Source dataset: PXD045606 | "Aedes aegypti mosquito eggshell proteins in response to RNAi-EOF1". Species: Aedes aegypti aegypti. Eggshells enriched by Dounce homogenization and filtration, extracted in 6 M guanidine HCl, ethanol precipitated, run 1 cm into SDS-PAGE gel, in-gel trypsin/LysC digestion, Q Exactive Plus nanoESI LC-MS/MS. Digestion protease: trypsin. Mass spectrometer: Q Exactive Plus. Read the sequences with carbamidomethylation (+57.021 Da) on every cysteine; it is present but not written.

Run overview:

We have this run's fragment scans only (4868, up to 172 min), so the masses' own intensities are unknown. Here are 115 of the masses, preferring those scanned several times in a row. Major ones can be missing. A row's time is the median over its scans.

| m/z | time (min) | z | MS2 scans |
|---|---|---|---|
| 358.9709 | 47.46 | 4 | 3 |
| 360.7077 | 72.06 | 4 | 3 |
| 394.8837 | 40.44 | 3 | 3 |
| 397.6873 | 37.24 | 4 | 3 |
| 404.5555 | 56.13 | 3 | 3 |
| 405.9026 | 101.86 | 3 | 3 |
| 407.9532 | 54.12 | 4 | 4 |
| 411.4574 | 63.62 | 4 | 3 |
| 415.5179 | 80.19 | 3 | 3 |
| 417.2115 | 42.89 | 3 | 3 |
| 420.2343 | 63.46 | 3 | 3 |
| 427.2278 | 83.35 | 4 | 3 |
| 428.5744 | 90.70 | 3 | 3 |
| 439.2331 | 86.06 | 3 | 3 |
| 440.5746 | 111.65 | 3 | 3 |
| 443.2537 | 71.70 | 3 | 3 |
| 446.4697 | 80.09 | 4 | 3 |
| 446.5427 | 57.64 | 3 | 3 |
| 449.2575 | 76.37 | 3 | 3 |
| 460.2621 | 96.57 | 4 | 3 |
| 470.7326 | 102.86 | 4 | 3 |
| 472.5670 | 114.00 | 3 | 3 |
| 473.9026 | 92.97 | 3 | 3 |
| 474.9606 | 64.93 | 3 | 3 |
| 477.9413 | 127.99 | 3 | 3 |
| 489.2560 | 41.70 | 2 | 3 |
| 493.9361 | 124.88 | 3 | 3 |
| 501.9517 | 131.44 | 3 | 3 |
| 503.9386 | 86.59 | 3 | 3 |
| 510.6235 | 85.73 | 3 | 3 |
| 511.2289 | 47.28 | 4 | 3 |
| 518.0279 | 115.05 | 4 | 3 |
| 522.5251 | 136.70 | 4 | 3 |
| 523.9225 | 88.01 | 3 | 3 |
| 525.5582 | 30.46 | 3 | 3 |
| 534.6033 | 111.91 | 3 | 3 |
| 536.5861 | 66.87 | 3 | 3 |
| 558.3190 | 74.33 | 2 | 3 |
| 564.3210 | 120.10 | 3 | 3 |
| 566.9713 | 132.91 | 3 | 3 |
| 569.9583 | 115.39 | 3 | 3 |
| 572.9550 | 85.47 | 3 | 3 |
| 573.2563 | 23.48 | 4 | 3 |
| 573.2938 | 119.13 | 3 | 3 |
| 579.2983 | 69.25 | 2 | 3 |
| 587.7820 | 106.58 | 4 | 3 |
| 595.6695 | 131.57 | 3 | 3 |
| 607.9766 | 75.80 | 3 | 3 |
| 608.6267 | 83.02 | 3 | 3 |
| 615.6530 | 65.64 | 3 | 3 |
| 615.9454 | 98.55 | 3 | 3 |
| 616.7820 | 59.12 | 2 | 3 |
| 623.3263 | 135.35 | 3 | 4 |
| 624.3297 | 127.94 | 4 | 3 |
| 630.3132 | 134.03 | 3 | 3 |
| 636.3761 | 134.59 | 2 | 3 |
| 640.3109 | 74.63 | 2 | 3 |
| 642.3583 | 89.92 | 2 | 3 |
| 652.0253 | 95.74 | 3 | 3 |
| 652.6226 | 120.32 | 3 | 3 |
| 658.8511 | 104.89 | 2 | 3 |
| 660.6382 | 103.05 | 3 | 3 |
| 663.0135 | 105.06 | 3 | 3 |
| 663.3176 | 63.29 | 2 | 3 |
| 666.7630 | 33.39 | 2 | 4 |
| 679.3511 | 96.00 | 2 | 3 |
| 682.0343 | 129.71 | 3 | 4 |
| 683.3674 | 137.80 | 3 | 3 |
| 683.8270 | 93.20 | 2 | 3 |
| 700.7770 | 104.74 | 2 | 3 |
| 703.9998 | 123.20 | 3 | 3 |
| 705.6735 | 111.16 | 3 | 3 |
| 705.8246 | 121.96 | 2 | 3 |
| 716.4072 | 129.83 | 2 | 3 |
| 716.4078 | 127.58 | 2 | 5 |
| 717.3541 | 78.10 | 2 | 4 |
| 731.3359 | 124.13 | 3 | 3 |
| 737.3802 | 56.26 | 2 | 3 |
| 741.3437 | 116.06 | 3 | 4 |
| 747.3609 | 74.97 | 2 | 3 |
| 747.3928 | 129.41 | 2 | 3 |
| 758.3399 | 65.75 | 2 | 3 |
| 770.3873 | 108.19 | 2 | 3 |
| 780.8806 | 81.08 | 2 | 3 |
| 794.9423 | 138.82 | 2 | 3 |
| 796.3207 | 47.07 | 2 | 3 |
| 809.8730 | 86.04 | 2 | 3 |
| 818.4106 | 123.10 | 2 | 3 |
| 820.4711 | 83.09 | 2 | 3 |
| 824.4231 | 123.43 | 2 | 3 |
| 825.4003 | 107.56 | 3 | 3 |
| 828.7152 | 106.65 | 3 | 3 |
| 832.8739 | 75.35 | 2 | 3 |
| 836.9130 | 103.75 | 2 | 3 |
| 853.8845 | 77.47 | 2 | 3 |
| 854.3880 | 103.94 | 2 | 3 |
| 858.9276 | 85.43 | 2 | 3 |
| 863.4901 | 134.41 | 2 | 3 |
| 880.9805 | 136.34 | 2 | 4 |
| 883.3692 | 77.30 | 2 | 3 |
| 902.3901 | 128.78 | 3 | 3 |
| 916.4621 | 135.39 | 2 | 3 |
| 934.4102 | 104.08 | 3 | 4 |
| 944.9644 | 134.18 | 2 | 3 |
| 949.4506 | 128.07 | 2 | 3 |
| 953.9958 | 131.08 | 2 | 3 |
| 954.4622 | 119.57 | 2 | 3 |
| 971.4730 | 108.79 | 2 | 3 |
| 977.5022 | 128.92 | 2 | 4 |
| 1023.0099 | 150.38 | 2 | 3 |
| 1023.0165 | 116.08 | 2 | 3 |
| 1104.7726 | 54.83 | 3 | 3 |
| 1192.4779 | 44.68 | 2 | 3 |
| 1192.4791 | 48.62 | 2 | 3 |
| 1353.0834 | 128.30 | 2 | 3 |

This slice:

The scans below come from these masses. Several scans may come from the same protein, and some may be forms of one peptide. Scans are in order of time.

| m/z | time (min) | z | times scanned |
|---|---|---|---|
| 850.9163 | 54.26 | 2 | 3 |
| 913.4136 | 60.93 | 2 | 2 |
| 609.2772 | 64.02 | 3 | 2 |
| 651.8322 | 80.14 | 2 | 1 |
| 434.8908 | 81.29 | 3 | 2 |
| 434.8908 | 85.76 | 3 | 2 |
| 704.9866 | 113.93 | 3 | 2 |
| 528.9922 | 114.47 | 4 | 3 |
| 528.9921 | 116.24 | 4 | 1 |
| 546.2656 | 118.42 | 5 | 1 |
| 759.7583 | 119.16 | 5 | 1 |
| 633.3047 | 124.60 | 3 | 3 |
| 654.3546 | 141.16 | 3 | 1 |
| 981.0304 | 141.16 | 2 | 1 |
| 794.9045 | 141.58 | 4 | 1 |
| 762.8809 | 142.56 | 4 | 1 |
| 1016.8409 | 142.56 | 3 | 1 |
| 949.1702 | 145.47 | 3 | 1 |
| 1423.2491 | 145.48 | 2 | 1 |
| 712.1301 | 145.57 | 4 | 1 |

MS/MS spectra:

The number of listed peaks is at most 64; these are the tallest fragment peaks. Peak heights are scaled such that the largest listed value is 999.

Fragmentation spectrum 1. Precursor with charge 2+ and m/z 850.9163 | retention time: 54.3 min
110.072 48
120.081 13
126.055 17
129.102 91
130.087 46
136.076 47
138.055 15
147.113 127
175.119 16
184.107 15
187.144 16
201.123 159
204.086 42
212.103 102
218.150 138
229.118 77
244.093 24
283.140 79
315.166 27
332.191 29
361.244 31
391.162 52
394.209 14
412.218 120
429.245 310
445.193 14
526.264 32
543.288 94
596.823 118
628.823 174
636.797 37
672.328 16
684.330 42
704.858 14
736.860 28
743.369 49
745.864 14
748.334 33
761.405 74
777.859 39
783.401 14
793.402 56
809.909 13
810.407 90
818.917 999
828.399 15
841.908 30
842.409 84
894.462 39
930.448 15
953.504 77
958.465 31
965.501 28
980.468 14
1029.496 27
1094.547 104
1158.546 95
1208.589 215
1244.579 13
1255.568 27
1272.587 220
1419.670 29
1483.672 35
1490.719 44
Interpreted peaks: 147.113 [y1], 218.150 [y2], 332.191 [y3], 429.245 [y4], 543.288 [y5], 672.328 [y6], 743.369 [y7], 953.504 [y9], 628.823 [y11++], 736.860 [y13++], 793.402 [y14++], 229.118 [b2], 445.193 [b4], 748.334 [b6], 958.465 [b8], 1029.496 [b9], 1158.546 [b10], 1272.587 [b11], 636.797 [b11++], 1483.672 [b13], 777.859 [b14++], 129.102 [y1-H2O], 130.087 [y1-NH3], 315.166 [y3-NH3], 412.218 [y4-NH3], 526.264 [y5-NH3], 596.823 [y11-CH4SO++], 704.858 [y13-CH4SO++], 761.405 [y14-CH4SO++], 684.330 [b6-CH4SO], 894.462 [b8-CH4SO], 965.501 [b9-CH4SO], 1094.547 [b10-CH4SO], 1208.589 [b11-CH4SO], 1255.568 [b11-NH3], 1490.719 [b14-CH4SO], 201.123 [a2], 818.917 [precursor-CH4SO++], 841.908 [precursor-H2O++], 842.409 [precursor-NH3++], 184.107 [internal-NP-CO], 212.103 [internal-NP], 244.093 [internal-EN], 283.140 [internal-PNA]
Candidate: DITDM[+15.9949]RPIAENPNAK, very strong

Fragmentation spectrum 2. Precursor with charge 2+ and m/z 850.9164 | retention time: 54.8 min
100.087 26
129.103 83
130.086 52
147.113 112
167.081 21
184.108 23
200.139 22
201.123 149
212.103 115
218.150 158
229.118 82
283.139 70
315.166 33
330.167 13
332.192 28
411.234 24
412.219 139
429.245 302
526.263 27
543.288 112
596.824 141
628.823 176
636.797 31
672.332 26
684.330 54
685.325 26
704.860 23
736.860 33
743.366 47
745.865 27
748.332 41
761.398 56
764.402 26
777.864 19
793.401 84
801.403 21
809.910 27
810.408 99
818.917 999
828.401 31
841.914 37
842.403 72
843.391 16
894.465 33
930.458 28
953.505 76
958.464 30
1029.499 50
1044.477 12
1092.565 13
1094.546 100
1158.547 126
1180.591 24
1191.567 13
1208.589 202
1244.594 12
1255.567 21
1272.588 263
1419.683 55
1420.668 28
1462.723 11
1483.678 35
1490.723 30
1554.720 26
The same precursor as scan 1. Shared peaks include scan 1's y4, y5, y6, y7, y9, y11++, y13++ and y14++.
Interpreted peaks: 147.113 [y1], 218.150 [y2], 332.192 [y3], 429.245 [y4], 543.288 [y5], 672.332 [y6], 743.366 [y7], 953.505 [y9], 628.823 [y11++], 736.860 [y13++], 793.401 [y14++], 229.118 [b2], 330.167 [b3], 748.332 [b6], 958.464 [b8], 1029.499 [b9], 1158.547 [b10], 1272.588 [b11], 636.797 [b11++], 685.325 [b12++], 1483.678 [b13], 1554.720 [b14], 777.864 [b14++], 129.103 [y1-H2O], 130.086 [y1-NH3], 200.139 [y2-H2O], 315.166 [y3-NH3], 411.234 [y4-H2O], 412.219 [y4-NH3], 526.263 [y5-NH3], 596.824 [y11-CH4SO++], 704.860 [y13-CH4SO++], 761.398 [y14-CH4SO++], 684.330 [b6-CH4SO], 894.465 [b8-CH4SO], 1094.546 [b10-CH4SO], 1208.589 [b11-CH4SO], 1255.567 [b11-NH3], 1419.683 [b13-CH4SO], 1490.723 [b14-CH4SO], 201.123 [a2], 1244.594 [a11], 818.917 [precursor-CH4SO++], 841.914 [precursor-H2O++], 842.403 [precursor-NH3++], 184.108 [internal-NP-CO], 212.103 [internal-NP], 283.139 [internal-PNA]
Candidate: DITDM[+15.9949]RPIAENPNAK, very strong

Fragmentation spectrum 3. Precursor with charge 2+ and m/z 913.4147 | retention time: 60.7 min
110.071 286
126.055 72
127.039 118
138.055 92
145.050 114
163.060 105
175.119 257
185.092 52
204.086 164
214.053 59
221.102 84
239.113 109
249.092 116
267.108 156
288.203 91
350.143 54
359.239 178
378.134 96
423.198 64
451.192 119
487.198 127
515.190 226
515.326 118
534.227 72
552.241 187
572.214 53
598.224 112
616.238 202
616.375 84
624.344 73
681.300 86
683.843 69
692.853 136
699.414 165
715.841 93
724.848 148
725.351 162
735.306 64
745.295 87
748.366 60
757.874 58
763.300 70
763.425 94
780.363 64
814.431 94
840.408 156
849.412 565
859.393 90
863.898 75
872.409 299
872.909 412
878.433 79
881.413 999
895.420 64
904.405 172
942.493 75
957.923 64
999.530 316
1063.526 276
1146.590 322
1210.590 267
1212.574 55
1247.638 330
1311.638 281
Interpreted peaks: 175.119 [y1], 288.203 [y2], 359.239 [y3], 515.326 [y5], 616.375 [y6], 763.425 [y7], 878.433 [y8], 1063.526 [y10], 1210.590 [y11], 1311.638 [y12], 724.848 [y13++], 249.092 [b2], 378.134 [b3], 515.190 [b4], 616.238 [b5], 763.300 [b6], 699.414 [y7-CH4SO], 942.493 [y9-CH4SO], 1146.590 [y11-CH4SO], 1247.638 [y12-CH4SO], 692.853 [y13-CH4SO++], 715.841 [y13-H2O++], 780.363 [y14-H2O++], 185.092 [b2-CH4SO], 451.192 [b4-CH4SO], 552.241 [b5-CH4SO], 598.224 [b5-H2O], 745.295 [b6-H2O], 350.143 [a3], 487.198 [a4], 881.413 [precursor-CH4SO++], 904.405 [precursor-H2O++], 110.071 [immonium H], 725.351 [y13++ isotope]
Candidate: TM[+15.9949]EHTFGQDM[+15.9949]TGVALR, very strong

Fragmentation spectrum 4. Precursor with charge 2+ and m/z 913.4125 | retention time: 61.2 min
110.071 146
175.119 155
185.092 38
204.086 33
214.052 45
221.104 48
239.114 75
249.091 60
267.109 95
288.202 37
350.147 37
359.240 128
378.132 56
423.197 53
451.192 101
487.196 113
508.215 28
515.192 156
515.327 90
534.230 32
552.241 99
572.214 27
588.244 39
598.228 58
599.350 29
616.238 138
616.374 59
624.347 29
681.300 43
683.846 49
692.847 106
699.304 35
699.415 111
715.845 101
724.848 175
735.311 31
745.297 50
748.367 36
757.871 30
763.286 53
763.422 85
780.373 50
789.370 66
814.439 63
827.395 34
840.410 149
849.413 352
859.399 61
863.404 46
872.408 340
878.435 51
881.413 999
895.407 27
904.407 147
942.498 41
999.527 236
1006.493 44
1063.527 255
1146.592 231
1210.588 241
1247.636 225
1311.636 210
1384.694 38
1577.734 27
The same precursor as scan 3. Recurring here: scan 3's y3, y5, y6, y8, y10, y11, y12 and y13++.
Interpreted peaks: 175.119 [y1], 288.202 [y2], 359.240 [y3], 515.327 [y5], 616.374 [y6], 878.435 [y8], 1006.493 [y9], 1063.527 [y10], 1210.588 [y11], 1311.636 [y12], 724.848 [y13++], 1577.734 [y14], 789.370 [y14++], 249.091 [b2], 378.132 [b3], 515.192 [b4], 616.238 [b5], 599.350 [y6-NH3], 699.415 [y7-CH4SO], 814.439 [y8-CH4SO], 942.498 [y9-CH4SO], 999.527 [y10-CH4SO], 1146.592 [y11-CH4SO], 1247.636 [y12-CH4SO], 1384.694 [y13-CH4SO], 692.847 [y13-CH4SO++], 715.845 [y13-H2O++], 780.373 [y14-H2O++], 185.092 [b2-CH4SO], 451.192 [b4-CH4SO], 552.241 [b5-CH4SO], 598.228 [b5-H2O], 699.304 [b6-CH4SO], 745.297 [b6-H2O], 487.196 [a4], 588.244 [a5], 881.413 [precursor-CH4SO++], 904.407 [precursor-H2O++], 110.071 [immonium H]
Candidate: TM[+15.9949]EHTFGQDM[+15.9949]TGVALR, very strong

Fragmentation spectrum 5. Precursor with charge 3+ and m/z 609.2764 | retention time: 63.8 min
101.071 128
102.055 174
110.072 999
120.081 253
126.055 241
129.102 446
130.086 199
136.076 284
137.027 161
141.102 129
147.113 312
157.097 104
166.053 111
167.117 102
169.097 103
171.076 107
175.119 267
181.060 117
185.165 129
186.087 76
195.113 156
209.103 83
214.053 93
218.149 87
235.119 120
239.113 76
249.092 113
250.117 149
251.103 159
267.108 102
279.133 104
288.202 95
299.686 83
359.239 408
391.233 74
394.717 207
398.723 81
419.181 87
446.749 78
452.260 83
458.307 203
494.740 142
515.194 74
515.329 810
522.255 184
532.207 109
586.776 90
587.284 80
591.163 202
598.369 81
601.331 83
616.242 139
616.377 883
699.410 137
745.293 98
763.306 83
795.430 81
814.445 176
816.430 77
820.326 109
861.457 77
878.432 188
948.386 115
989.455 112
The same neutral mass as scan 4, in a different charge state, but 3 min later. The peaks in common include that scan's b4, b5, y1, y2, y3, y5, y6 and y8.
Interpreted peaks: 175.119 [y1], 288.202 [y2], 359.239 [y3], 458.307 [y4], 515.329 [y5], 616.377 [y6], 878.432 [y8], 249.092 [b2], 515.194 [b4], 616.242 [b5], 763.306 [b6], 820.326 [b7], 948.386 [b8], 532.207 [b9++], 598.369 [y6-H2O], 299.686 [y6-H2O++], 699.410 [y7-CH4SO], 814.445 [y8-CH4SO], 494.740 [y9-H2O++], 745.293 [b6-H2O], 129.102 [internal-GV-CO], 157.097 [internal-GV], 186.087 [internal-GQ], 239.113 [internal-HT], 267.108 [internal-EH], 101.071 [immonium Q], 102.055 [immonium E], 110.072 [immonium H], 120.081 [immonium F]
Candidate: TM[+15.9949]EHTFGQDM[+15.9949]TGVALR, very strong

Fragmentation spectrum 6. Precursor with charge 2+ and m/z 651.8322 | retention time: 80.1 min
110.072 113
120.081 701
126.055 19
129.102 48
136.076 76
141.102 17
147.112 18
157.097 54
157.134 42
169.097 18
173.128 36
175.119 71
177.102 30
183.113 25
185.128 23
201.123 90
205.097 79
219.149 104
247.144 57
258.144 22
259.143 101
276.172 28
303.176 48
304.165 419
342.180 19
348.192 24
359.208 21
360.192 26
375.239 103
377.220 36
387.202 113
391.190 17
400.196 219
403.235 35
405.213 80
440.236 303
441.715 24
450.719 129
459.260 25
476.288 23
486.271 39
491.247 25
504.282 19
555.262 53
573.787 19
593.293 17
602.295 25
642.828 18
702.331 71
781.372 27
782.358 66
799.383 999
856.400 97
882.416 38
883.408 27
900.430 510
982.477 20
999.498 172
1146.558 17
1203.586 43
Interpreted peaks: 175.119 [y1], 303.176 [y2], 440.236 [y3], 555.262 [y4], 702.331 [y5], 799.383 [y6], 400.196 [y6++], 900.430 [y7], 450.719 [y7++], 999.498 [y8], 1146.558 [y9], 573.787 [y9++], 1203.586 [y10], 602.295 [y10++], 157.097 [b2], 304.165 [b3], 403.235 [b4], 504.282 [b5], 781.372 [y6-H2O], 782.358 [y6-NH3], 391.190 [y6-H2O++], 882.416 [y7-H2O], 883.408 [y7-NH3], 441.715 [y7-H2O++], 491.247 [y8-H2O++], 593.293 [y10-H2O++], 486.271 [b5-H2O], 982.477 [b9-H2O], 129.102 [a2], 276.172 [a3], 375.239 [a4], 476.288 [a5], 642.828 [precursor-H2O++], 173.128 [internal-VT-CO], 177.102 [internal-GF-CO], 183.113 [internal-VT-H2O], 201.123 [internal-VT], 205.097 [internal-GF], 219.149 [internal-FV-CO], 247.144 [internal-FV], 348.192 [internal-FVT], 405.213 [internal-GFVT], 110.072 [immonium H], 120.081 [immonium F]
Candidate: VGFVTPFDHQR, very strong

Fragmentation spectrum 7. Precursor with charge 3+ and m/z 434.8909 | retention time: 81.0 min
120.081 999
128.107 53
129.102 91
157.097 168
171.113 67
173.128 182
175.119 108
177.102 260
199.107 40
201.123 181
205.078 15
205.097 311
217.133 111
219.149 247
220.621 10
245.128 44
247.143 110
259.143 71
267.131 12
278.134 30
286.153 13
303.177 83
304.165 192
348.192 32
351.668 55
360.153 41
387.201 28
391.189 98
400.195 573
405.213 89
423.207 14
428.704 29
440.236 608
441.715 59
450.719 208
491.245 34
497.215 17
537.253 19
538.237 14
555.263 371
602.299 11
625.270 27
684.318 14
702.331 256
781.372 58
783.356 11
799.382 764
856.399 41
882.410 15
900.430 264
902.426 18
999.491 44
The same neutral mass as scan 6, in a different charge state. Recurring here: scan 6's y4, y5, y6, y6++, y7, y7++, y8 and y10++.
Interpreted peaks: 175.119 [y1], 303.177 [y2], 440.236 [y3], 220.621 [y3++], 555.263 [y4], 278.134 [y4++], 702.331 [y5], 351.668 [y5++], 799.382 [y6], 400.195 [y6++], 900.430 [y7], 450.719 [y7++], 999.491 [y8], 602.299 [y10++], 157.097 [b2], 304.165 [b3], 423.207 [y3-NH3], 537.253 [y4-H2O], 538.237 [y4-NH3], 684.318 [y5-H2O], 781.372 [y6-H2O], 391.189 [y6-H2O++], 441.715 [y7-H2O++], 491.245 [y8-H2O++], 286.153 [b3-H2O], 129.102 [a2], 171.113 [internal-TP-CO], 173.128 [internal-VT-CO], 177.102 [internal-GF-CO], 199.107 [internal-TP], 201.123 [internal-VT], 205.097 [internal-GF], 217.133 [internal-PF-CO], 219.149 [internal-FV-CO], 245.128 [internal-PF], 247.143 [internal-FV], 348.192 [internal-FVT], 360.153 [internal-PFD], 405.213 [internal-GFVT], 497.215 [internal-PFDH], 625.270 [internal-PFDHQ], 120.081 [immonium F]
Candidate: VGFVTPFDHQR, very strong

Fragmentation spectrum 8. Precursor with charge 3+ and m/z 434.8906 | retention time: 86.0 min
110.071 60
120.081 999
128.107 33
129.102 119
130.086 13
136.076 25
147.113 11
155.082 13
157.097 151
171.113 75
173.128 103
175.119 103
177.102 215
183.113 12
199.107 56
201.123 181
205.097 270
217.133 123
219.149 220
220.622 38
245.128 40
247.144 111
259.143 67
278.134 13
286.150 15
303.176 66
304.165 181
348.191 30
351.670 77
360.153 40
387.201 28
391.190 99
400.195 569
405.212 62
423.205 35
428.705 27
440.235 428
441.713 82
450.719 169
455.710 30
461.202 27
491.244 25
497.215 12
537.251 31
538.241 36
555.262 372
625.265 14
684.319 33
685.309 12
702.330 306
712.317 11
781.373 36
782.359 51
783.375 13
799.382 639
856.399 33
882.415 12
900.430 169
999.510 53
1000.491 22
The same neutral mass as scan 6, in a different charge state, but 6 min later. The peaks in common include that scan's y2, y3, y4, y5, y6, y6++, y7 and y7++.
Interpreted peaks: 175.119 [y1], 303.176 [y2], 440.235 [y3], 220.622 [y3++], 555.262 [y4], 278.134 [y4++], 702.330 [y5], 351.670 [y5++], 799.382 [y6], 400.195 [y6++], 900.430 [y7], 450.719 [y7++], 157.097 [b2], 304.165 [b3], 1000.491 [b9], 423.205 [y3-NH3], 537.251 [y4-H2O], 538.241 [y4-NH3], 684.319 [y5-H2O], 685.309 [y5-NH3], 781.373 [y6-H2O], 782.359 [y6-NH3], 391.190 [y6-H2O++], 882.415 [y7-H2O], 441.713 [y7-H2O++], 491.244 [y8-H2O++], 129.102 [a2], 171.113 [internal-TP-CO], 173.128 [internal-VT-CO], 177.102 [internal-GF-CO], 183.113 [internal-VT-H2O], 199.107 [internal-TP], 201.123 [internal-VT], 205.097 [internal-GF], 217.133 [internal-PF-CO], 219.149 [internal-FV-CO], 245.128 [internal-PF], 247.144 [internal-FV], 348.191 [internal-FVT], 360.153 [internal-PFD], 405.212 [internal-GFVT], 461.202 [internal-TPFD], 497.215 [internal-PFDH], 110.071 [immonium H], 120.081 [immonium F]
Candidate: VGFVTPFDHQR, very strong

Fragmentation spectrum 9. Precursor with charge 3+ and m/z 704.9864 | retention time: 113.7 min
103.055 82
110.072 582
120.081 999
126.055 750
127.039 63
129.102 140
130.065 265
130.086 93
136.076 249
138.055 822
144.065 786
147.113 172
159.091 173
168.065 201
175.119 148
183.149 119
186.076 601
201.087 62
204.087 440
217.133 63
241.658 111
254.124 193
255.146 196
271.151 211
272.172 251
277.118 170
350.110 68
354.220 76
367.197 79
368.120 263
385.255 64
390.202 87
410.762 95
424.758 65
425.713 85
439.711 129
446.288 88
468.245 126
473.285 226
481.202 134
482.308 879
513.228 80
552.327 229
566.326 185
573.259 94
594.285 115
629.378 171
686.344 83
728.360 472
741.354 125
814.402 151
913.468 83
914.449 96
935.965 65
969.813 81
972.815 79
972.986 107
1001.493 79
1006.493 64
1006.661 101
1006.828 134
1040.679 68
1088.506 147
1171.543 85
Interpreted peaks: 147.113 [y1], 367.197 [y3], 468.245 [y4], 728.360 [y6], 1088.506 [y9], 368.120 [b3], 481.202 [b4], 594.285 [b5], 741.354 [b6], 439.711 [b7++], 513.228 [b8++], 129.102 [y1-H2O], 130.086 [y1-NH3], 1171.543 [y10-CH4SO], 350.110 [b3-H2O], 110.072 [immonium H], 120.081 [immonium F], 136.076 [immonium Y], 159.091 [immonium W]
Candidate: DDHLLFHM[+15.9949]SSWPYTGYK, very strong

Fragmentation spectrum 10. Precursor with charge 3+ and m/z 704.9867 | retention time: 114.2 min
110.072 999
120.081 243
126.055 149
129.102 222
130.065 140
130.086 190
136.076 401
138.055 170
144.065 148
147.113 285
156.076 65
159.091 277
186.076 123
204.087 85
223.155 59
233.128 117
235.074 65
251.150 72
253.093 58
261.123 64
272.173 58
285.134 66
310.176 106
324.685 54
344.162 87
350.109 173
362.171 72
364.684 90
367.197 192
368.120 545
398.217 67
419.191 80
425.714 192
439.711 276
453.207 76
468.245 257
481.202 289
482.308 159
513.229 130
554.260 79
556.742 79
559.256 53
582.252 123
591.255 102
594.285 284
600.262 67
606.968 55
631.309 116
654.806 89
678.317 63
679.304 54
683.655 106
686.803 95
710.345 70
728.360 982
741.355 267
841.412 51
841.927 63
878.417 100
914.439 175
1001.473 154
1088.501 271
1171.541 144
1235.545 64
Same precursor as scan 9. The peaks in common include that scan's b6, b7++, b8++, y1, y3, y4, y6 and y9.
Interpreted peaks: 147.113 [y1], 310.176 [y2], 367.197 [y3], 468.245 [y4], 631.309 [y5], 728.360 [y6], 364.684 [y6++], 914.439 [y7], 1001.473 [y8], 1088.501 [y9], 1235.545 [y10], 686.803 [y11++], 368.120 [b3], 481.202 [b4], 594.285 [b5], 741.355 [b6], 878.417 [b7], 439.711 [b7++], 513.229 [b8++], 556.742 [b9++], 600.262 [b10++], 129.102 [y1-H2O], 130.086 [y1-NH3], 710.345 [y6-H2O], 1171.541 [y10-CH4SO], 654.806 [y11-CH4SO++], 350.109 [b3-H2O], 591.255 [b10-H2O++], 453.207 [a4], 683.655 [precursor-CH4SO+++], 223.155 [internal-HL-CO], 233.128 [internal-PY-CO], 235.074 [internal-M[+15.9949]S], 251.150 [internal-HL], 253.093 [internal-DH], 261.123 [internal-PY], 285.134 [internal-FH], 344.162 [internal-PYT-H2O], 362.171 [internal-PYT], 398.217 [internal-LFH], 419.191 [internal-PYTG], 582.252 [internal-PYTGY], 110.072 [immonium H], 120.081 [immonium F], 136.076 [immonium Y], 159.091 [immonium W]
Candidate: DDHLLFHM[+15.9949]SSWPYTGYK, very strong

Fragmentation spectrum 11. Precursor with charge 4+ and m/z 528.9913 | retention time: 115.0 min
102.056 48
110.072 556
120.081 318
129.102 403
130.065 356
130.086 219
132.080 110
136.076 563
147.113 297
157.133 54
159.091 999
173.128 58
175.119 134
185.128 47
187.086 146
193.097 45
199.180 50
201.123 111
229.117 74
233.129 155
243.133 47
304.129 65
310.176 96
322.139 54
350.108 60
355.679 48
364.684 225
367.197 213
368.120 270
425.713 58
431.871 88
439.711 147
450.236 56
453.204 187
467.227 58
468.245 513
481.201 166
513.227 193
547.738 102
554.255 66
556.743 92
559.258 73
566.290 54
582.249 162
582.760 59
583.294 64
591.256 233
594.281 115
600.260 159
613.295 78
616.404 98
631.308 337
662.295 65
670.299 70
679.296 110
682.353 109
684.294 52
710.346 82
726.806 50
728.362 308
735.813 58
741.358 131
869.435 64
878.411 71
Same neutral mass as scan 9, at another charge. Recurring here: that scan's b4, b6, b7++, b8++, y1, y3, y4 and y6.
Interpreted peaks: 147.113 [y1], 310.176 [y2], 367.197 [y3], 468.245 [y4], 631.308 [y5], 728.362 [y6], 364.684 [y6++], 368.120 [b3], 481.201 [b4], 741.358 [b6], 878.411 [b7], 439.711 [b7++], 513.227 [b8++], 556.743 [b9++], 600.260 [b10++], 129.102 [y1-H2O], 130.086 [y1-NH3], 450.236 [y4-H2O], 613.295 [y5-H2O], 710.346 [y6-H2O], 355.679 [y6-H2O++], 350.108 [b3-H2O], 547.738 [b9-H2O++], 591.256 [b10-H2O++], 684.294 [b11-H2O++], 304.129 [internal-YTG-H2O], 322.139 [internal-YTG], 110.072 [immonium H], 120.081 [immonium F], 136.076 [immonium Y], 159.091 [immonium W]
Candidate: DDHLLFHM[+15.9949]SSWPYTGYK, very strong

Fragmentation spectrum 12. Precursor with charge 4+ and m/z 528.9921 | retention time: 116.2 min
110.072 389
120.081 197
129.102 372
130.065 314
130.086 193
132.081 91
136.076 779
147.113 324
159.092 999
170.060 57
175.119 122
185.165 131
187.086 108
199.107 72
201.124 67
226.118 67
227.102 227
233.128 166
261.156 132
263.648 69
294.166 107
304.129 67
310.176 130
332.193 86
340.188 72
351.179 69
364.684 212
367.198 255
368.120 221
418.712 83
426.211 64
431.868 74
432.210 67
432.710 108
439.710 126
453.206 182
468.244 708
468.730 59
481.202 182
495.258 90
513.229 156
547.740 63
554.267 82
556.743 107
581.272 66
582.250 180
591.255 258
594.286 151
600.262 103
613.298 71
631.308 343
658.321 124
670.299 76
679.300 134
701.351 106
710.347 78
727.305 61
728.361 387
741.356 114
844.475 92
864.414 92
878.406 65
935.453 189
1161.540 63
The same neutral mass as scan 10, in a different charge state, but 2 min later. Recurring here: that scan's b10++, y1, y2, y3, y4, y5, y6 and y6++.
Interpreted peaks: 147.113 [y1], 310.176 [y2], 367.198 [y3], 468.244 [y4], 631.308 [y5], 728.361 [y6], 364.684 [y6++], 368.120 [b3], 481.202 [b4], 594.286 [b5], 741.356 [b6], 439.710 [b7++], 513.229 [b8++], 556.743 [b9++], 600.262 [b10++], 129.102 [y1-H2O], 130.086 [y1-NH3], 613.298 [y5-H2O], 710.347 [y6-H2O], 864.414 [y14-H2O++], 547.740 [b9-H2O++], 591.255 [b10-H2O++], 453.206 [a4], 110.072 [immonium H], 120.081 [immonium F], 136.076 [immonium Y], 159.092 [immonium W]
Candidate: DDHLLFHM[+15.9949]SSWPYTGYK, very strong

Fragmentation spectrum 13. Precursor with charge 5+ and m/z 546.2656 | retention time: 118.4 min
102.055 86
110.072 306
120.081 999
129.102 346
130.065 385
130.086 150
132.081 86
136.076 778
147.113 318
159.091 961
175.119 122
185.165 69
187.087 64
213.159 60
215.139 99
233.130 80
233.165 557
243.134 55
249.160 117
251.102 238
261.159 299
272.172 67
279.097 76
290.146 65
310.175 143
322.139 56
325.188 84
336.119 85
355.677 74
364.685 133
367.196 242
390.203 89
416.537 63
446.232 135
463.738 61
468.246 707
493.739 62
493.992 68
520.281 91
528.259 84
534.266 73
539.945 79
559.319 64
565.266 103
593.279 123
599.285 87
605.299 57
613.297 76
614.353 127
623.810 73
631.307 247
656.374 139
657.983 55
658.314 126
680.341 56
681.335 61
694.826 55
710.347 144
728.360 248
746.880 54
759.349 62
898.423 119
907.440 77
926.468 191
Relative to scan 12, the neutral mass is about 614.35 Da heavier. The peaks in common include that scan's y1, y2, y3, y4, y5, y6 and y6++. Moved by the same mass, divided by the ion's charge: scan 12's b7++ to 746.880 (b12++ here), b10++ to 907.440 (b15++ here).
Interpreted peaks: 147.113 [y1], 310.175 [y2], 367.196 [y3], 468.246 [y4], 631.307 [y5], 728.360 [y6], 364.685 [y6++], 261.159 [b2], 390.203 [b3], 746.880 [b12++], 907.440 [b15++], 605.299 [b15+++], 129.102 [y1-H2O], 130.086 [y1-NH3], 613.297 [y5-H2O], 710.347 [y6-H2O], 355.677 [y6-H2O++], 898.423 [b15-H2O++], 233.165 [a2], 215.139 [internal-LE-CO], 243.134 [internal-LE], 322.139 [internal-YTG], 102.055 [immonium E], 110.072 [immonium H], 120.081 [immonium F], 136.076 [immonium Y], 159.091 [immonium W]
Candidate: FLEPKDDHLLFHM[+15.9949]SSWPYTGYK, strong

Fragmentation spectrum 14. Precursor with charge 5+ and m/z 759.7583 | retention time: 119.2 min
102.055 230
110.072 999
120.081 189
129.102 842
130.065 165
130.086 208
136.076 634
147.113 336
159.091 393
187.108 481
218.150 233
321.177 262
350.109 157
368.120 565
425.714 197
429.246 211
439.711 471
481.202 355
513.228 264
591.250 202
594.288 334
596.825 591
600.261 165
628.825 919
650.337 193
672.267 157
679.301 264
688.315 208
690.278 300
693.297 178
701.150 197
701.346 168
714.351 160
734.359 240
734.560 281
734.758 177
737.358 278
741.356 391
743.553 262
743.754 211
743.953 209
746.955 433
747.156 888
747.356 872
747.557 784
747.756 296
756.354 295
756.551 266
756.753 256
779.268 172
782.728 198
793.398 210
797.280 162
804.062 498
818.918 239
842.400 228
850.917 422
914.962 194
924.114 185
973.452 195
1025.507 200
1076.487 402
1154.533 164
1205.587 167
Relative to scan 12, the neutral mass is about 1681.82 Da heavier. Shared peaks include scan 12's b3, b4, b5, b6, b7++, b8++, b10++ and y1. Moved by the same mass, divided by the ion's charge: that scan's y6++ to 1205.587 (y21++ here).
Interpreted peaks: 147.113 [y1], 218.150 [y2], 429.246 [y4], 628.825 [y11++], 793.398 [y14++], 850.917 [y15++], 914.962 [y16++], 1205.587 [y21++], 804.062 [y21+++], 924.114 [y24+++], 368.120 [b3], 481.202 [b4], 594.288 [b5], 741.356 [b6], 439.711 [b7++], 513.228 [b8++], 600.261 [b10++], 693.297 [b11++], 129.102 [y1-H2O], 130.086 [y1-NH3], 596.825 [y11-CH4SO++], 818.918 [y15-CH4SO++], 842.400 [y15-NH3++], 350.109 [b3-H2O], 591.250 [b10-H2O++], 746.955 [precursor-CH4SO^5], 756.354 [precursor-NH3^5], 102.055 [immonium E], 110.072 [immonium H], 120.081 [immonium F], 136.076 [immonium Y], 159.091 [immonium W], 747.156 [precursor-CH4SO^5 isotope], 747.356 [precursor-CH4SO^5 2nd isotope], 747.557 [precursor-CH4SO^5 3rd isotope], 756.551 [precursor-NH3^5 isotope], 756.753 [precursor-NH3^5 2nd isotope]
Candidate: DDHLLFHM[+15.9949]SSWPYTGYKDITDM[+15.9949]RPIAENPNAK, strong

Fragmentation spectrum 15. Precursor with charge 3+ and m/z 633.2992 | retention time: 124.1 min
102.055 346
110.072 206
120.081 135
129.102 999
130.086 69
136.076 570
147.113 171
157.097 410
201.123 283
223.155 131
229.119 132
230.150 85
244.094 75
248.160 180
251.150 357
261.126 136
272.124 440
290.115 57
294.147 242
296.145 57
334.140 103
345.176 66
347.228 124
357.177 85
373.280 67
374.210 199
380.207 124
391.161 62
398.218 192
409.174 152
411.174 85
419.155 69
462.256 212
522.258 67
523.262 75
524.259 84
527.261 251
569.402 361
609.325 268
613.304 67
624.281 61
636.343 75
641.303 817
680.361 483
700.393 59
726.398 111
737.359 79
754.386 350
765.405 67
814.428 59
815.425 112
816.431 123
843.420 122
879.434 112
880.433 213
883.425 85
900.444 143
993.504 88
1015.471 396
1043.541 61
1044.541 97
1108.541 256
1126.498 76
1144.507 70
Interpreted peaks: 147.113 [y1], 248.160 [y2], 347.228 [y3], 462.256 [y4], 609.325 [y5], 680.361 [y6], 843.420 [y7], 900.444 [y8], 1015.471 [y9], 1144.507 [y10], 251.150 [b2], 398.218 [b3], 527.261 [b4], 641.303 [b5], 754.386 [b6], 883.425 [b7], 129.102 [y1-H2O], 130.086 [y1-NH3], 230.150 [y2-H2O], 1126.498 [y10-H2O], 380.207 [b3-H2O], 624.281 [b5-NH3], 737.359 [b6-NH3], 223.155 [a2], 613.304 [a5], 201.123 [internal-VT], 244.094 [internal-EN], 334.140 [internal-AFD], 357.177 [internal-ENL], 391.161 [internal-FEN], 102.055 [immonium E], 110.072 [immonium H], 120.081 [immonium F], 136.076 [immonium Y]
Candidate: HLFENLEDGYAFDVTK, strong

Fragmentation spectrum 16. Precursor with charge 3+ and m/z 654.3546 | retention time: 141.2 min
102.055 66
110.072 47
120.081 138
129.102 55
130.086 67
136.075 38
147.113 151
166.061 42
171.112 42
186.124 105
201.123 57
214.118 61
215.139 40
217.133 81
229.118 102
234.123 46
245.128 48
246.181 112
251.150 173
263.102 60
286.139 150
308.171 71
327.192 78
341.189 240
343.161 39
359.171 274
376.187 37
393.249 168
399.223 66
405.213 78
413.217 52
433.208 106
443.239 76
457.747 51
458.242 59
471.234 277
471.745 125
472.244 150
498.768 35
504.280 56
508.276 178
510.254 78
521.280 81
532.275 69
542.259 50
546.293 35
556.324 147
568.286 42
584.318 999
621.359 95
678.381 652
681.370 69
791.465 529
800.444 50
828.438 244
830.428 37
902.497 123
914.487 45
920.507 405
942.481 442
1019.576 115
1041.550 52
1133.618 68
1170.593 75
Interpreted peaks: 147.113 [y1], 246.181 [y2], 393.249 [y3], 508.276 [y4], 621.359 [y5], 678.381 [y6], 791.465 [y7], 920.507 [y8], 1019.576 [y9], 1133.618 [y10], 251.150 [b2], 308.171 [b3], 471.234 [b4], 584.318 [b5], 681.370 [b6], 341.189 [b6++], 828.438 [b7], 942.481 [b8], 471.745 [b8++], 1041.550 [b9], 521.280 [b9++], 1170.593 [b10], 129.102 [y1-H2O], 130.086 [y1-NH3], 902.497 [y8-H2O], 443.239 [a4], 556.324 [a5], 800.444 [a7], 914.487 [a8], 171.112 [internal-LG], 186.124 [internal-NV-CO], 201.123 [internal-VE-CO], 214.118 [internal-NV], 217.133 [internal-PF-CO], 229.118 [internal-VE], 245.128 [internal-PF], 263.102 [internal-DF], 286.139 [internal-GLD], 343.161 [internal-NVE], 359.171 [internal-PFN], 376.187 [internal-LDF], 399.223 [internal-VELG], 433.208 [internal-GLDF], 458.242 [internal-PFNV], 102.055 [immonium E], 110.072 [immonium H], 120.081 [immonium F], 136.075 [immonium Y], 472.244 [b8++ isotope]
Candidate: LHGYLPFNVELGLDFVK, very strong

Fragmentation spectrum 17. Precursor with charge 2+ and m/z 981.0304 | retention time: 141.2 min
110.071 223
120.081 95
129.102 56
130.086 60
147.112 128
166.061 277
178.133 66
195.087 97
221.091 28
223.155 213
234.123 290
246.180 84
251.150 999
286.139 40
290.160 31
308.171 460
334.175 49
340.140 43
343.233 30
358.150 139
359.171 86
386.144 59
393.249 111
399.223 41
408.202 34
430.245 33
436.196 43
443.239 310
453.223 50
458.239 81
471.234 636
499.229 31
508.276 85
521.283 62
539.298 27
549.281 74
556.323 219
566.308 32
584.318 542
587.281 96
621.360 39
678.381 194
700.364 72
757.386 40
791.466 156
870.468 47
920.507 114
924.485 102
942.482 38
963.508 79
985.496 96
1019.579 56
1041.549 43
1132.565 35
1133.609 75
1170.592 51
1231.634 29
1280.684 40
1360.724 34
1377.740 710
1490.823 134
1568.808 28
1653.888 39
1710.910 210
The same neutral mass as scan 16, at another charge and at about the same time. The peaks in common include that scan's y3, y4, y5, y6, y7, y8, y9 and y10.
Interpreted peaks: 147.112 [y1], 246.180 [y2], 393.249 [y3], 508.276 [y4], 621.360 [y5], 678.381 [y6], 791.466 [y7], 920.507 [y8], 1019.579 [y9], 1133.609 [y10], 1280.684 [y11], 1377.740 [y12], 1490.823 [y13], 1653.888 [y14], 1710.910 [y15], 924.485 [y16++], 251.150 [b2], 308.171 [b3], 471.234 [b4], 584.318 [b5], 942.482 [b8], 1041.549 [b9], 521.283 [b9++], 1170.592 [b10], 1568.808 [b14], 129.102 [y1-H2O], 130.086 [y1-NH3], 1360.724 [y12-NH3], 290.160 [b3-H2O], 453.223 [b4-H2O], 566.308 [b5-H2O], 223.155 [a2], 443.239 [a4], 556.323 [a5], 195.087 [internal-HG], 221.091 [internal-GY], 286.139 [internal-GLD], 334.175 [internal-GYL], 358.150 [internal-HGY], 359.171 [internal-PFN], 399.223 [internal-VELG], 458.239 [internal-PFNV], 587.281 [internal-PFNVE], 700.364 [internal-PFNVEL], 110.071 [immonium H], 120.081 [immonium F]
Candidate: LHGYLPFNVELGLDFVK, very strong

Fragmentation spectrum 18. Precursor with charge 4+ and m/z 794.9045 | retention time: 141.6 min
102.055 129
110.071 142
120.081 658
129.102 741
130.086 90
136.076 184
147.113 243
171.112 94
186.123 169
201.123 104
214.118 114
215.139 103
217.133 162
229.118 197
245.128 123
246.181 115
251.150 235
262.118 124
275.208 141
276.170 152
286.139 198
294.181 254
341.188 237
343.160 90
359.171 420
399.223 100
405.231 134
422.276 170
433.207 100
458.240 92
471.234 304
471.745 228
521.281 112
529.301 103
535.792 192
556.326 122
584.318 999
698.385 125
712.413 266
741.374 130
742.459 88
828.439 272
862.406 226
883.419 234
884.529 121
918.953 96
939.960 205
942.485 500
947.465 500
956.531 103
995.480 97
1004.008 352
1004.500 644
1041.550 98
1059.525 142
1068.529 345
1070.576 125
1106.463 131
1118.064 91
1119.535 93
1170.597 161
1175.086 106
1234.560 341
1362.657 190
Interpreted peaks: none made
Candidate: no confident match

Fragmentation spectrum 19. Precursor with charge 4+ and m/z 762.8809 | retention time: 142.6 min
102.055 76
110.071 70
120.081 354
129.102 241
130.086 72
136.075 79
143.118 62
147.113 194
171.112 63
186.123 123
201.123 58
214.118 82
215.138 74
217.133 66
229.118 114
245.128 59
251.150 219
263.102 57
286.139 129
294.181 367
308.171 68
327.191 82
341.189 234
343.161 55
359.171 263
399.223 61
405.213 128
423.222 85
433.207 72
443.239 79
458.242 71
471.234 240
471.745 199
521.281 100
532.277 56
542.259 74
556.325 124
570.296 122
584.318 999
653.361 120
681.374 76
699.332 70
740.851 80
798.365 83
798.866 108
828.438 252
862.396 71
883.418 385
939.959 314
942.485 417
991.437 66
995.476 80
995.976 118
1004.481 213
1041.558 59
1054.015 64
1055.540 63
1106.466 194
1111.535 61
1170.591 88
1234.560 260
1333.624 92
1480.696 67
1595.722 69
Relative to scan 17, the neutral mass is about 1087.45 Da heavier. Shared peaks include scan 17's b3, b4, b5, b8, b9, b9++, b10 and y1. Shifted by that mass: that scan's y2 to 1333.624 (y10 here), y3 to 1480.696 (y11 here), y4 to 1595.722 (y12 here).
Interpreted peaks: 147.113 [y1], 294.181 [y2], 423.222 [y3], 570.296 [y4], 699.332 [y5], 862.396 [y6], 991.437 [y7], 1106.466 [y8], 1234.560 [y9], 1333.624 [y10], 1480.696 [y11], 740.851 [y11++], 1595.722 [y12], 798.365 [y12++], 883.418 [y14++], 939.959 [y15++], 1004.481 [y16++], 1054.015 [y17++], 251.150 [b2], 308.171 [b3], 471.234 [b4], 584.318 [b5], 681.374 [b6], 341.189 [b6++], 828.438 [b7], 942.485 [b8], 471.745 [b8++], 1041.558 [b9], 521.281 [b9++], 1170.591 [b10], 129.102 [y1-H2O], 130.086 [y1-NH3], 405.213 [y3-H2O], 995.476 [y16-H2O++], 995.976 [y16-NH3++], 443.239 [a4], 556.325 [a5], 143.118 [internal-LG-CO], 171.112 [internal-LG], 186.123 [internal-NV-CO], 201.123 [internal-VE-CO], 214.118 [internal-NV], 217.133 [internal-PF-CO], 229.118 [internal-VE], 245.128 [internal-PF], 263.102 [internal-DF], 286.139 [internal-GLD], 343.161 [internal-NVE], 359.171 [internal-PFN], 399.223 [internal-VELG], 433.207 [internal-GLDF], 458.242 [internal-PFNV], 102.055 [immonium E], 110.071 [immonium H], 120.081 [immonium F], 136.075 [immonium Y], 798.866 [y12++ isotope]
Candidate: LHGYLPFNVELGLDFVKDEYEFEFK, very strong

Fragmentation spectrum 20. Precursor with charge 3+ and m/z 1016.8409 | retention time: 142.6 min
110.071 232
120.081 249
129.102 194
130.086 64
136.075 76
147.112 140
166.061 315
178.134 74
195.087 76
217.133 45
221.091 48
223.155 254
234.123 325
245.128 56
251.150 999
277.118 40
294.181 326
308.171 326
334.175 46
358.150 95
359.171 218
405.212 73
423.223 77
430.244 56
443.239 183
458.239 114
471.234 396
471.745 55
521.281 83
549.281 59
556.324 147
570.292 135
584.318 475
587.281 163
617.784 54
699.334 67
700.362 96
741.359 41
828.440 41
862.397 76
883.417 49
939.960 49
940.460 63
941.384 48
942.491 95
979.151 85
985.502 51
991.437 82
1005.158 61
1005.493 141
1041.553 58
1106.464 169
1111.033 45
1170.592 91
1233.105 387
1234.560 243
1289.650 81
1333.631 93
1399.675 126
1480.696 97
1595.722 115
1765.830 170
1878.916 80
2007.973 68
The same neutral mass as scan 19, at another charge and at about the same time. Shared peaks include scan 19's y7, y8, y9, y10, y11, y12, y14++ and y15++.
Interpreted peaks: 147.112 [y1], 294.181 [y2], 423.223 [y3], 570.292 [y4], 699.334 [y5], 862.397 [y6], 991.437 [y7], 1106.464 [y8], 1234.560 [y9], 617.784 [y9++], 1333.631 [y10], 1480.696 [y11], 1595.722 [y12], 1765.830 [y14], 883.417 [y14++], 1878.916 [y15], 939.960 [y15++], 1111.033 [y18++], 1233.105 [y20++], 1289.650 [y21++], 1399.675 [y23++], 251.150 [b2], 308.171 [b3], 471.234 [b4], 584.318 [b5], 828.440 [b7], 471.745 [b8++], 1041.553 [b9], 521.281 [b9++], 1170.592 [b10], 129.102 [y1-H2O], 130.086 [y1-NH3], 405.212 [y3-H2O], 223.155 [a2], 443.239 [a4], 556.324 [a5], 195.087 [internal-HG], 217.133 [internal-PF-CO], 221.091 [internal-GY], 245.128 [internal-PF], 277.118 [internal-EF], 334.175 [internal-GYL], 358.150 [internal-HGY], 359.171 [internal-PFN], 458.239 [internal-PFNV], 587.281 [internal-PFNVE], 700.362 [internal-PFNVEL], 110.071 [immonium H], 120.081 [immonium F], 136.075 [immonium Y], 940.460 [y15++ isotope]
Candidate: LHGYLPFNVELGLDFVKDEYEFEFK, very strong

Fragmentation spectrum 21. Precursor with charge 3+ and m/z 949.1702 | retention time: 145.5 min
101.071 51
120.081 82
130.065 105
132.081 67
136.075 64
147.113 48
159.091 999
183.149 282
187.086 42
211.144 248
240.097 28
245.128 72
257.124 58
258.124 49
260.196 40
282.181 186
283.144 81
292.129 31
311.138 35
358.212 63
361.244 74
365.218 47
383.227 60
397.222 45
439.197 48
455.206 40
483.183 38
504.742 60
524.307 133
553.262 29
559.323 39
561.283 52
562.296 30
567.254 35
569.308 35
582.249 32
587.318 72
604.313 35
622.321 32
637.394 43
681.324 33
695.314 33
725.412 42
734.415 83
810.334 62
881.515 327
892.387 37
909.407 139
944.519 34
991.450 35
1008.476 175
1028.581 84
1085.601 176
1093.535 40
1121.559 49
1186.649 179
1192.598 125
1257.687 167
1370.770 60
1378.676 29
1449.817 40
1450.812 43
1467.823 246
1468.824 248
Interpreted peaks: 147.113 [y1], 260.196 [y2], 361.244 [y3], 524.307 [y4], 637.394 [y5], 881.515 [y7], 1028.581 [y8], 1085.601 [y9], 1186.649 [y10], 1257.687 [y11], 1370.770 [y12], 1467.823 [y13], 734.415 [y13++], 311.138 [b2], 439.197 [b3], 567.254 [b4], 695.314 [b5], 810.334 [b6], 909.407 [b7], 1008.476 [b8], 1121.559 [b9], 1192.598 [b10], 1378.676 [b11], 1449.817 [y13-H2O], 725.412 [y13-H2O++], 892.387 [b7-NH3], 991.450 [b8-NH3], 283.144 [a2], 183.149 [internal-PL-CO], 211.144 [internal-PL], 245.128 [internal-FP], 257.124 [internal-QQ], 258.124 [internal-AW], 282.181 [internal-PLA], 292.129 [internal-YQ], 358.212 [internal-PFI], 383.227 [internal-PLAT], 397.222 [internal-WPL], 587.318 [internal-PLATGF], 622.321 [internal-PFIYT], 101.071 [immonium Q], 120.081 [immonium F], 136.075 [immonium Y], 159.091 [immonium W], 1450.812 [y13-H2O isotope], 1468.824 [y13 isotope]
Candidate: FYQQQDVVLAWPLATGFPFIYTLK, very strong

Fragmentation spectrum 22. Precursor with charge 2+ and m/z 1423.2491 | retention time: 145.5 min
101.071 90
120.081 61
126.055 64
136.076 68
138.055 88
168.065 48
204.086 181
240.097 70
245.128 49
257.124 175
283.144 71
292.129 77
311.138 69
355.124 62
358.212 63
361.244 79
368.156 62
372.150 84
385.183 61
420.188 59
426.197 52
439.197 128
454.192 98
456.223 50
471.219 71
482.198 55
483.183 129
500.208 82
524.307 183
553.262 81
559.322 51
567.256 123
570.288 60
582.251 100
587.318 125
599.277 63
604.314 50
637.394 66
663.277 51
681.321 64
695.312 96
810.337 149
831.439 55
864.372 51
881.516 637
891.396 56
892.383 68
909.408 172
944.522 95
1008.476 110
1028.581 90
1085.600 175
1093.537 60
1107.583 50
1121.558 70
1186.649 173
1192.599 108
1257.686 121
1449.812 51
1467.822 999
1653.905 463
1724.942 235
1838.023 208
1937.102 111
The same neutral mass as scan 21, at another charge and at about the same time. Shared peaks include that scan's y4, y5, y7, y8, y9, y10, y11 and y13.
Interpreted peaks: 361.244 [y3], 524.307 [y4], 637.394 [y5], 881.516 [y7], 1028.581 [y8], 1085.600 [y9], 1186.649 [y10], 1257.686 [y11], 1467.822 [y13], 1653.905 [y14], 1724.942 [y15], 1838.023 [y16], 1937.102 [y17], 311.138 [b2], 439.197 [b3], 567.256 [b4], 695.312 [b5], 810.337 [b6], 909.408 [b7], 1008.476 [b8], 1121.558 [b9], 1192.599 [b10], 1449.812 [y13-H2O], 891.396 [b7-H2O], 892.383 [b7-NH3], 283.144 [a2], 245.128 [internal-FP], 257.124 [internal-QQ], 292.129 [internal-YQ], 358.212 [internal-PFI], 372.150 [internal-QQD], 385.183 [internal-QQQ], 420.188 [internal-YQQ], 471.219 [internal-QQDV], 500.208 [internal-QQQD], 587.318 [internal-PLATGF], 101.071 [immonium Q], 120.081 [immonium F], 136.076 [immonium Y]
Candidate: FYQQQDVVLAWPLATGFPFIYTLK, very strong

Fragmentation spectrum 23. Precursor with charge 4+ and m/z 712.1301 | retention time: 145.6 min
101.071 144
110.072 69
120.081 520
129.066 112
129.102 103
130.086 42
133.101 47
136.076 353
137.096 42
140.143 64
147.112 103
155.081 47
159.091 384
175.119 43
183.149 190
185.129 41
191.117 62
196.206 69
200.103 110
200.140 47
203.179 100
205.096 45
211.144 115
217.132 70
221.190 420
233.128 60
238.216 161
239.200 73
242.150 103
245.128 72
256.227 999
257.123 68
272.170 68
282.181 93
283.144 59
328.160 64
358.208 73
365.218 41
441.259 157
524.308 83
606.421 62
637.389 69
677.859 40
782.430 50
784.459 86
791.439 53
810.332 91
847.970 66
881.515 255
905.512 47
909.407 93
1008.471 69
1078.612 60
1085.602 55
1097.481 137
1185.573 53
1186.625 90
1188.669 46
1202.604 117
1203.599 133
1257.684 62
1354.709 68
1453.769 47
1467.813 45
Same neutral mass as scan 21, at another charge and at about the same time. The peaks in common include that scan's b8, y1, y4, y5, y7, y9, y11 and y13.
Interpreted peaks: 147.112 [y1], 524.308 [y4], 637.389 [y5], 784.459 [y6], 881.515 [y7], 441.259 [y7++], 1085.602 [y9], 1257.684 [y11], 1467.813 [y13], 810.332 [b6], 909.407 [b7], 1008.471 [b8], 129.102 [y1-H2O], 130.086 [y1-NH3], 283.144 [a2], 282.181 [internal-PLA], 101.071 [immonium Q], 120.081 [immonium F], 136.076 [immonium Y], 159.091 [immonium W]
Candidate: FYQQQDVVLAWPLATGFPFIYTLK, strong

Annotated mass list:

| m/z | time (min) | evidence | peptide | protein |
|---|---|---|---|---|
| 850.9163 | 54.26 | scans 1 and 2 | DITDM[+15.9949]RPIAENPNAK | VGA1 |
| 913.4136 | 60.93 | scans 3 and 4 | TM[+15.9949]EHTFGQDM[+15.9949]TGVALR | VGA1 |
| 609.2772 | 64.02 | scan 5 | TM[+15.9949]EHTFGQDM[+15.9949]TGVALR | VGA1 |
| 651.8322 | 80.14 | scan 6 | VGFVTPFDHQR | VGA1 |
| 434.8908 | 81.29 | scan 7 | VGFVTPFDHQR | VGA1 |
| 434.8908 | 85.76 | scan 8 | VGFVTPFDHQR | VGA1 |
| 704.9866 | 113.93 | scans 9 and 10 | DDHLLFHM[+15.9949]SSWPYTGYK | VGA1 |
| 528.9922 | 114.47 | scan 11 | DDHLLFHM[+15.9949]SSWPYTGYK | VGA1 |
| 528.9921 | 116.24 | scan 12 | DDHLLFHM[+15.9949]SSWPYTGYK | VGA1 |
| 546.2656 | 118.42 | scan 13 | FLEPKDDHLLFHM[+15.9949]SSWPYTGYK | VGA1 |
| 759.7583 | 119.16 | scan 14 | DDHLLFHM[+15.9949]SSWPYTGYKDITDM[+15.9949]RPIAENPNAK | VGA1 |
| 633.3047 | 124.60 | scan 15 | HLFENLEDGYAFDVTK | VGA1 |
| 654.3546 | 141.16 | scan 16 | LHGYLPFNVELGLDFVK | VGA1 |
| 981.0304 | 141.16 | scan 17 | LHGYLPFNVELGLDFVK | VGA1 |
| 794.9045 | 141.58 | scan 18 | unknown | - |
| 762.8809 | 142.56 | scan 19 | LHGYLPFNVELGLDFVKDEYEFEFK | VGA1 |
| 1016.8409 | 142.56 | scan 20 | LHGYLPFNVELGLDFVKDEYEFEFK | VGA1 |
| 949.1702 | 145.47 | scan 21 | FYQQQDVVLAWPLATGFPFIYTLK | VGA1 |
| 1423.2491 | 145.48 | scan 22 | FYQQQDVVLAWPLATGFPFIYTLK | VGA1 |
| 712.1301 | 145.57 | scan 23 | FYQQQDVVLAWPLATGFPFIYTLK | VGA1 |

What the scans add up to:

- Scans 1, 2, 3, 4, 5, 6, 7, 8, 9, 10, 11, 12, 13, 14, 15, 16, 17, 19, 20, 21, 22 and 23: 10 peptides of Vitellogenin-A1 (VGA1, Q16927). These scans cover residues 1152-1191, 1250-1260, 1269-1330 and 1341-1356 of its 2169 residues.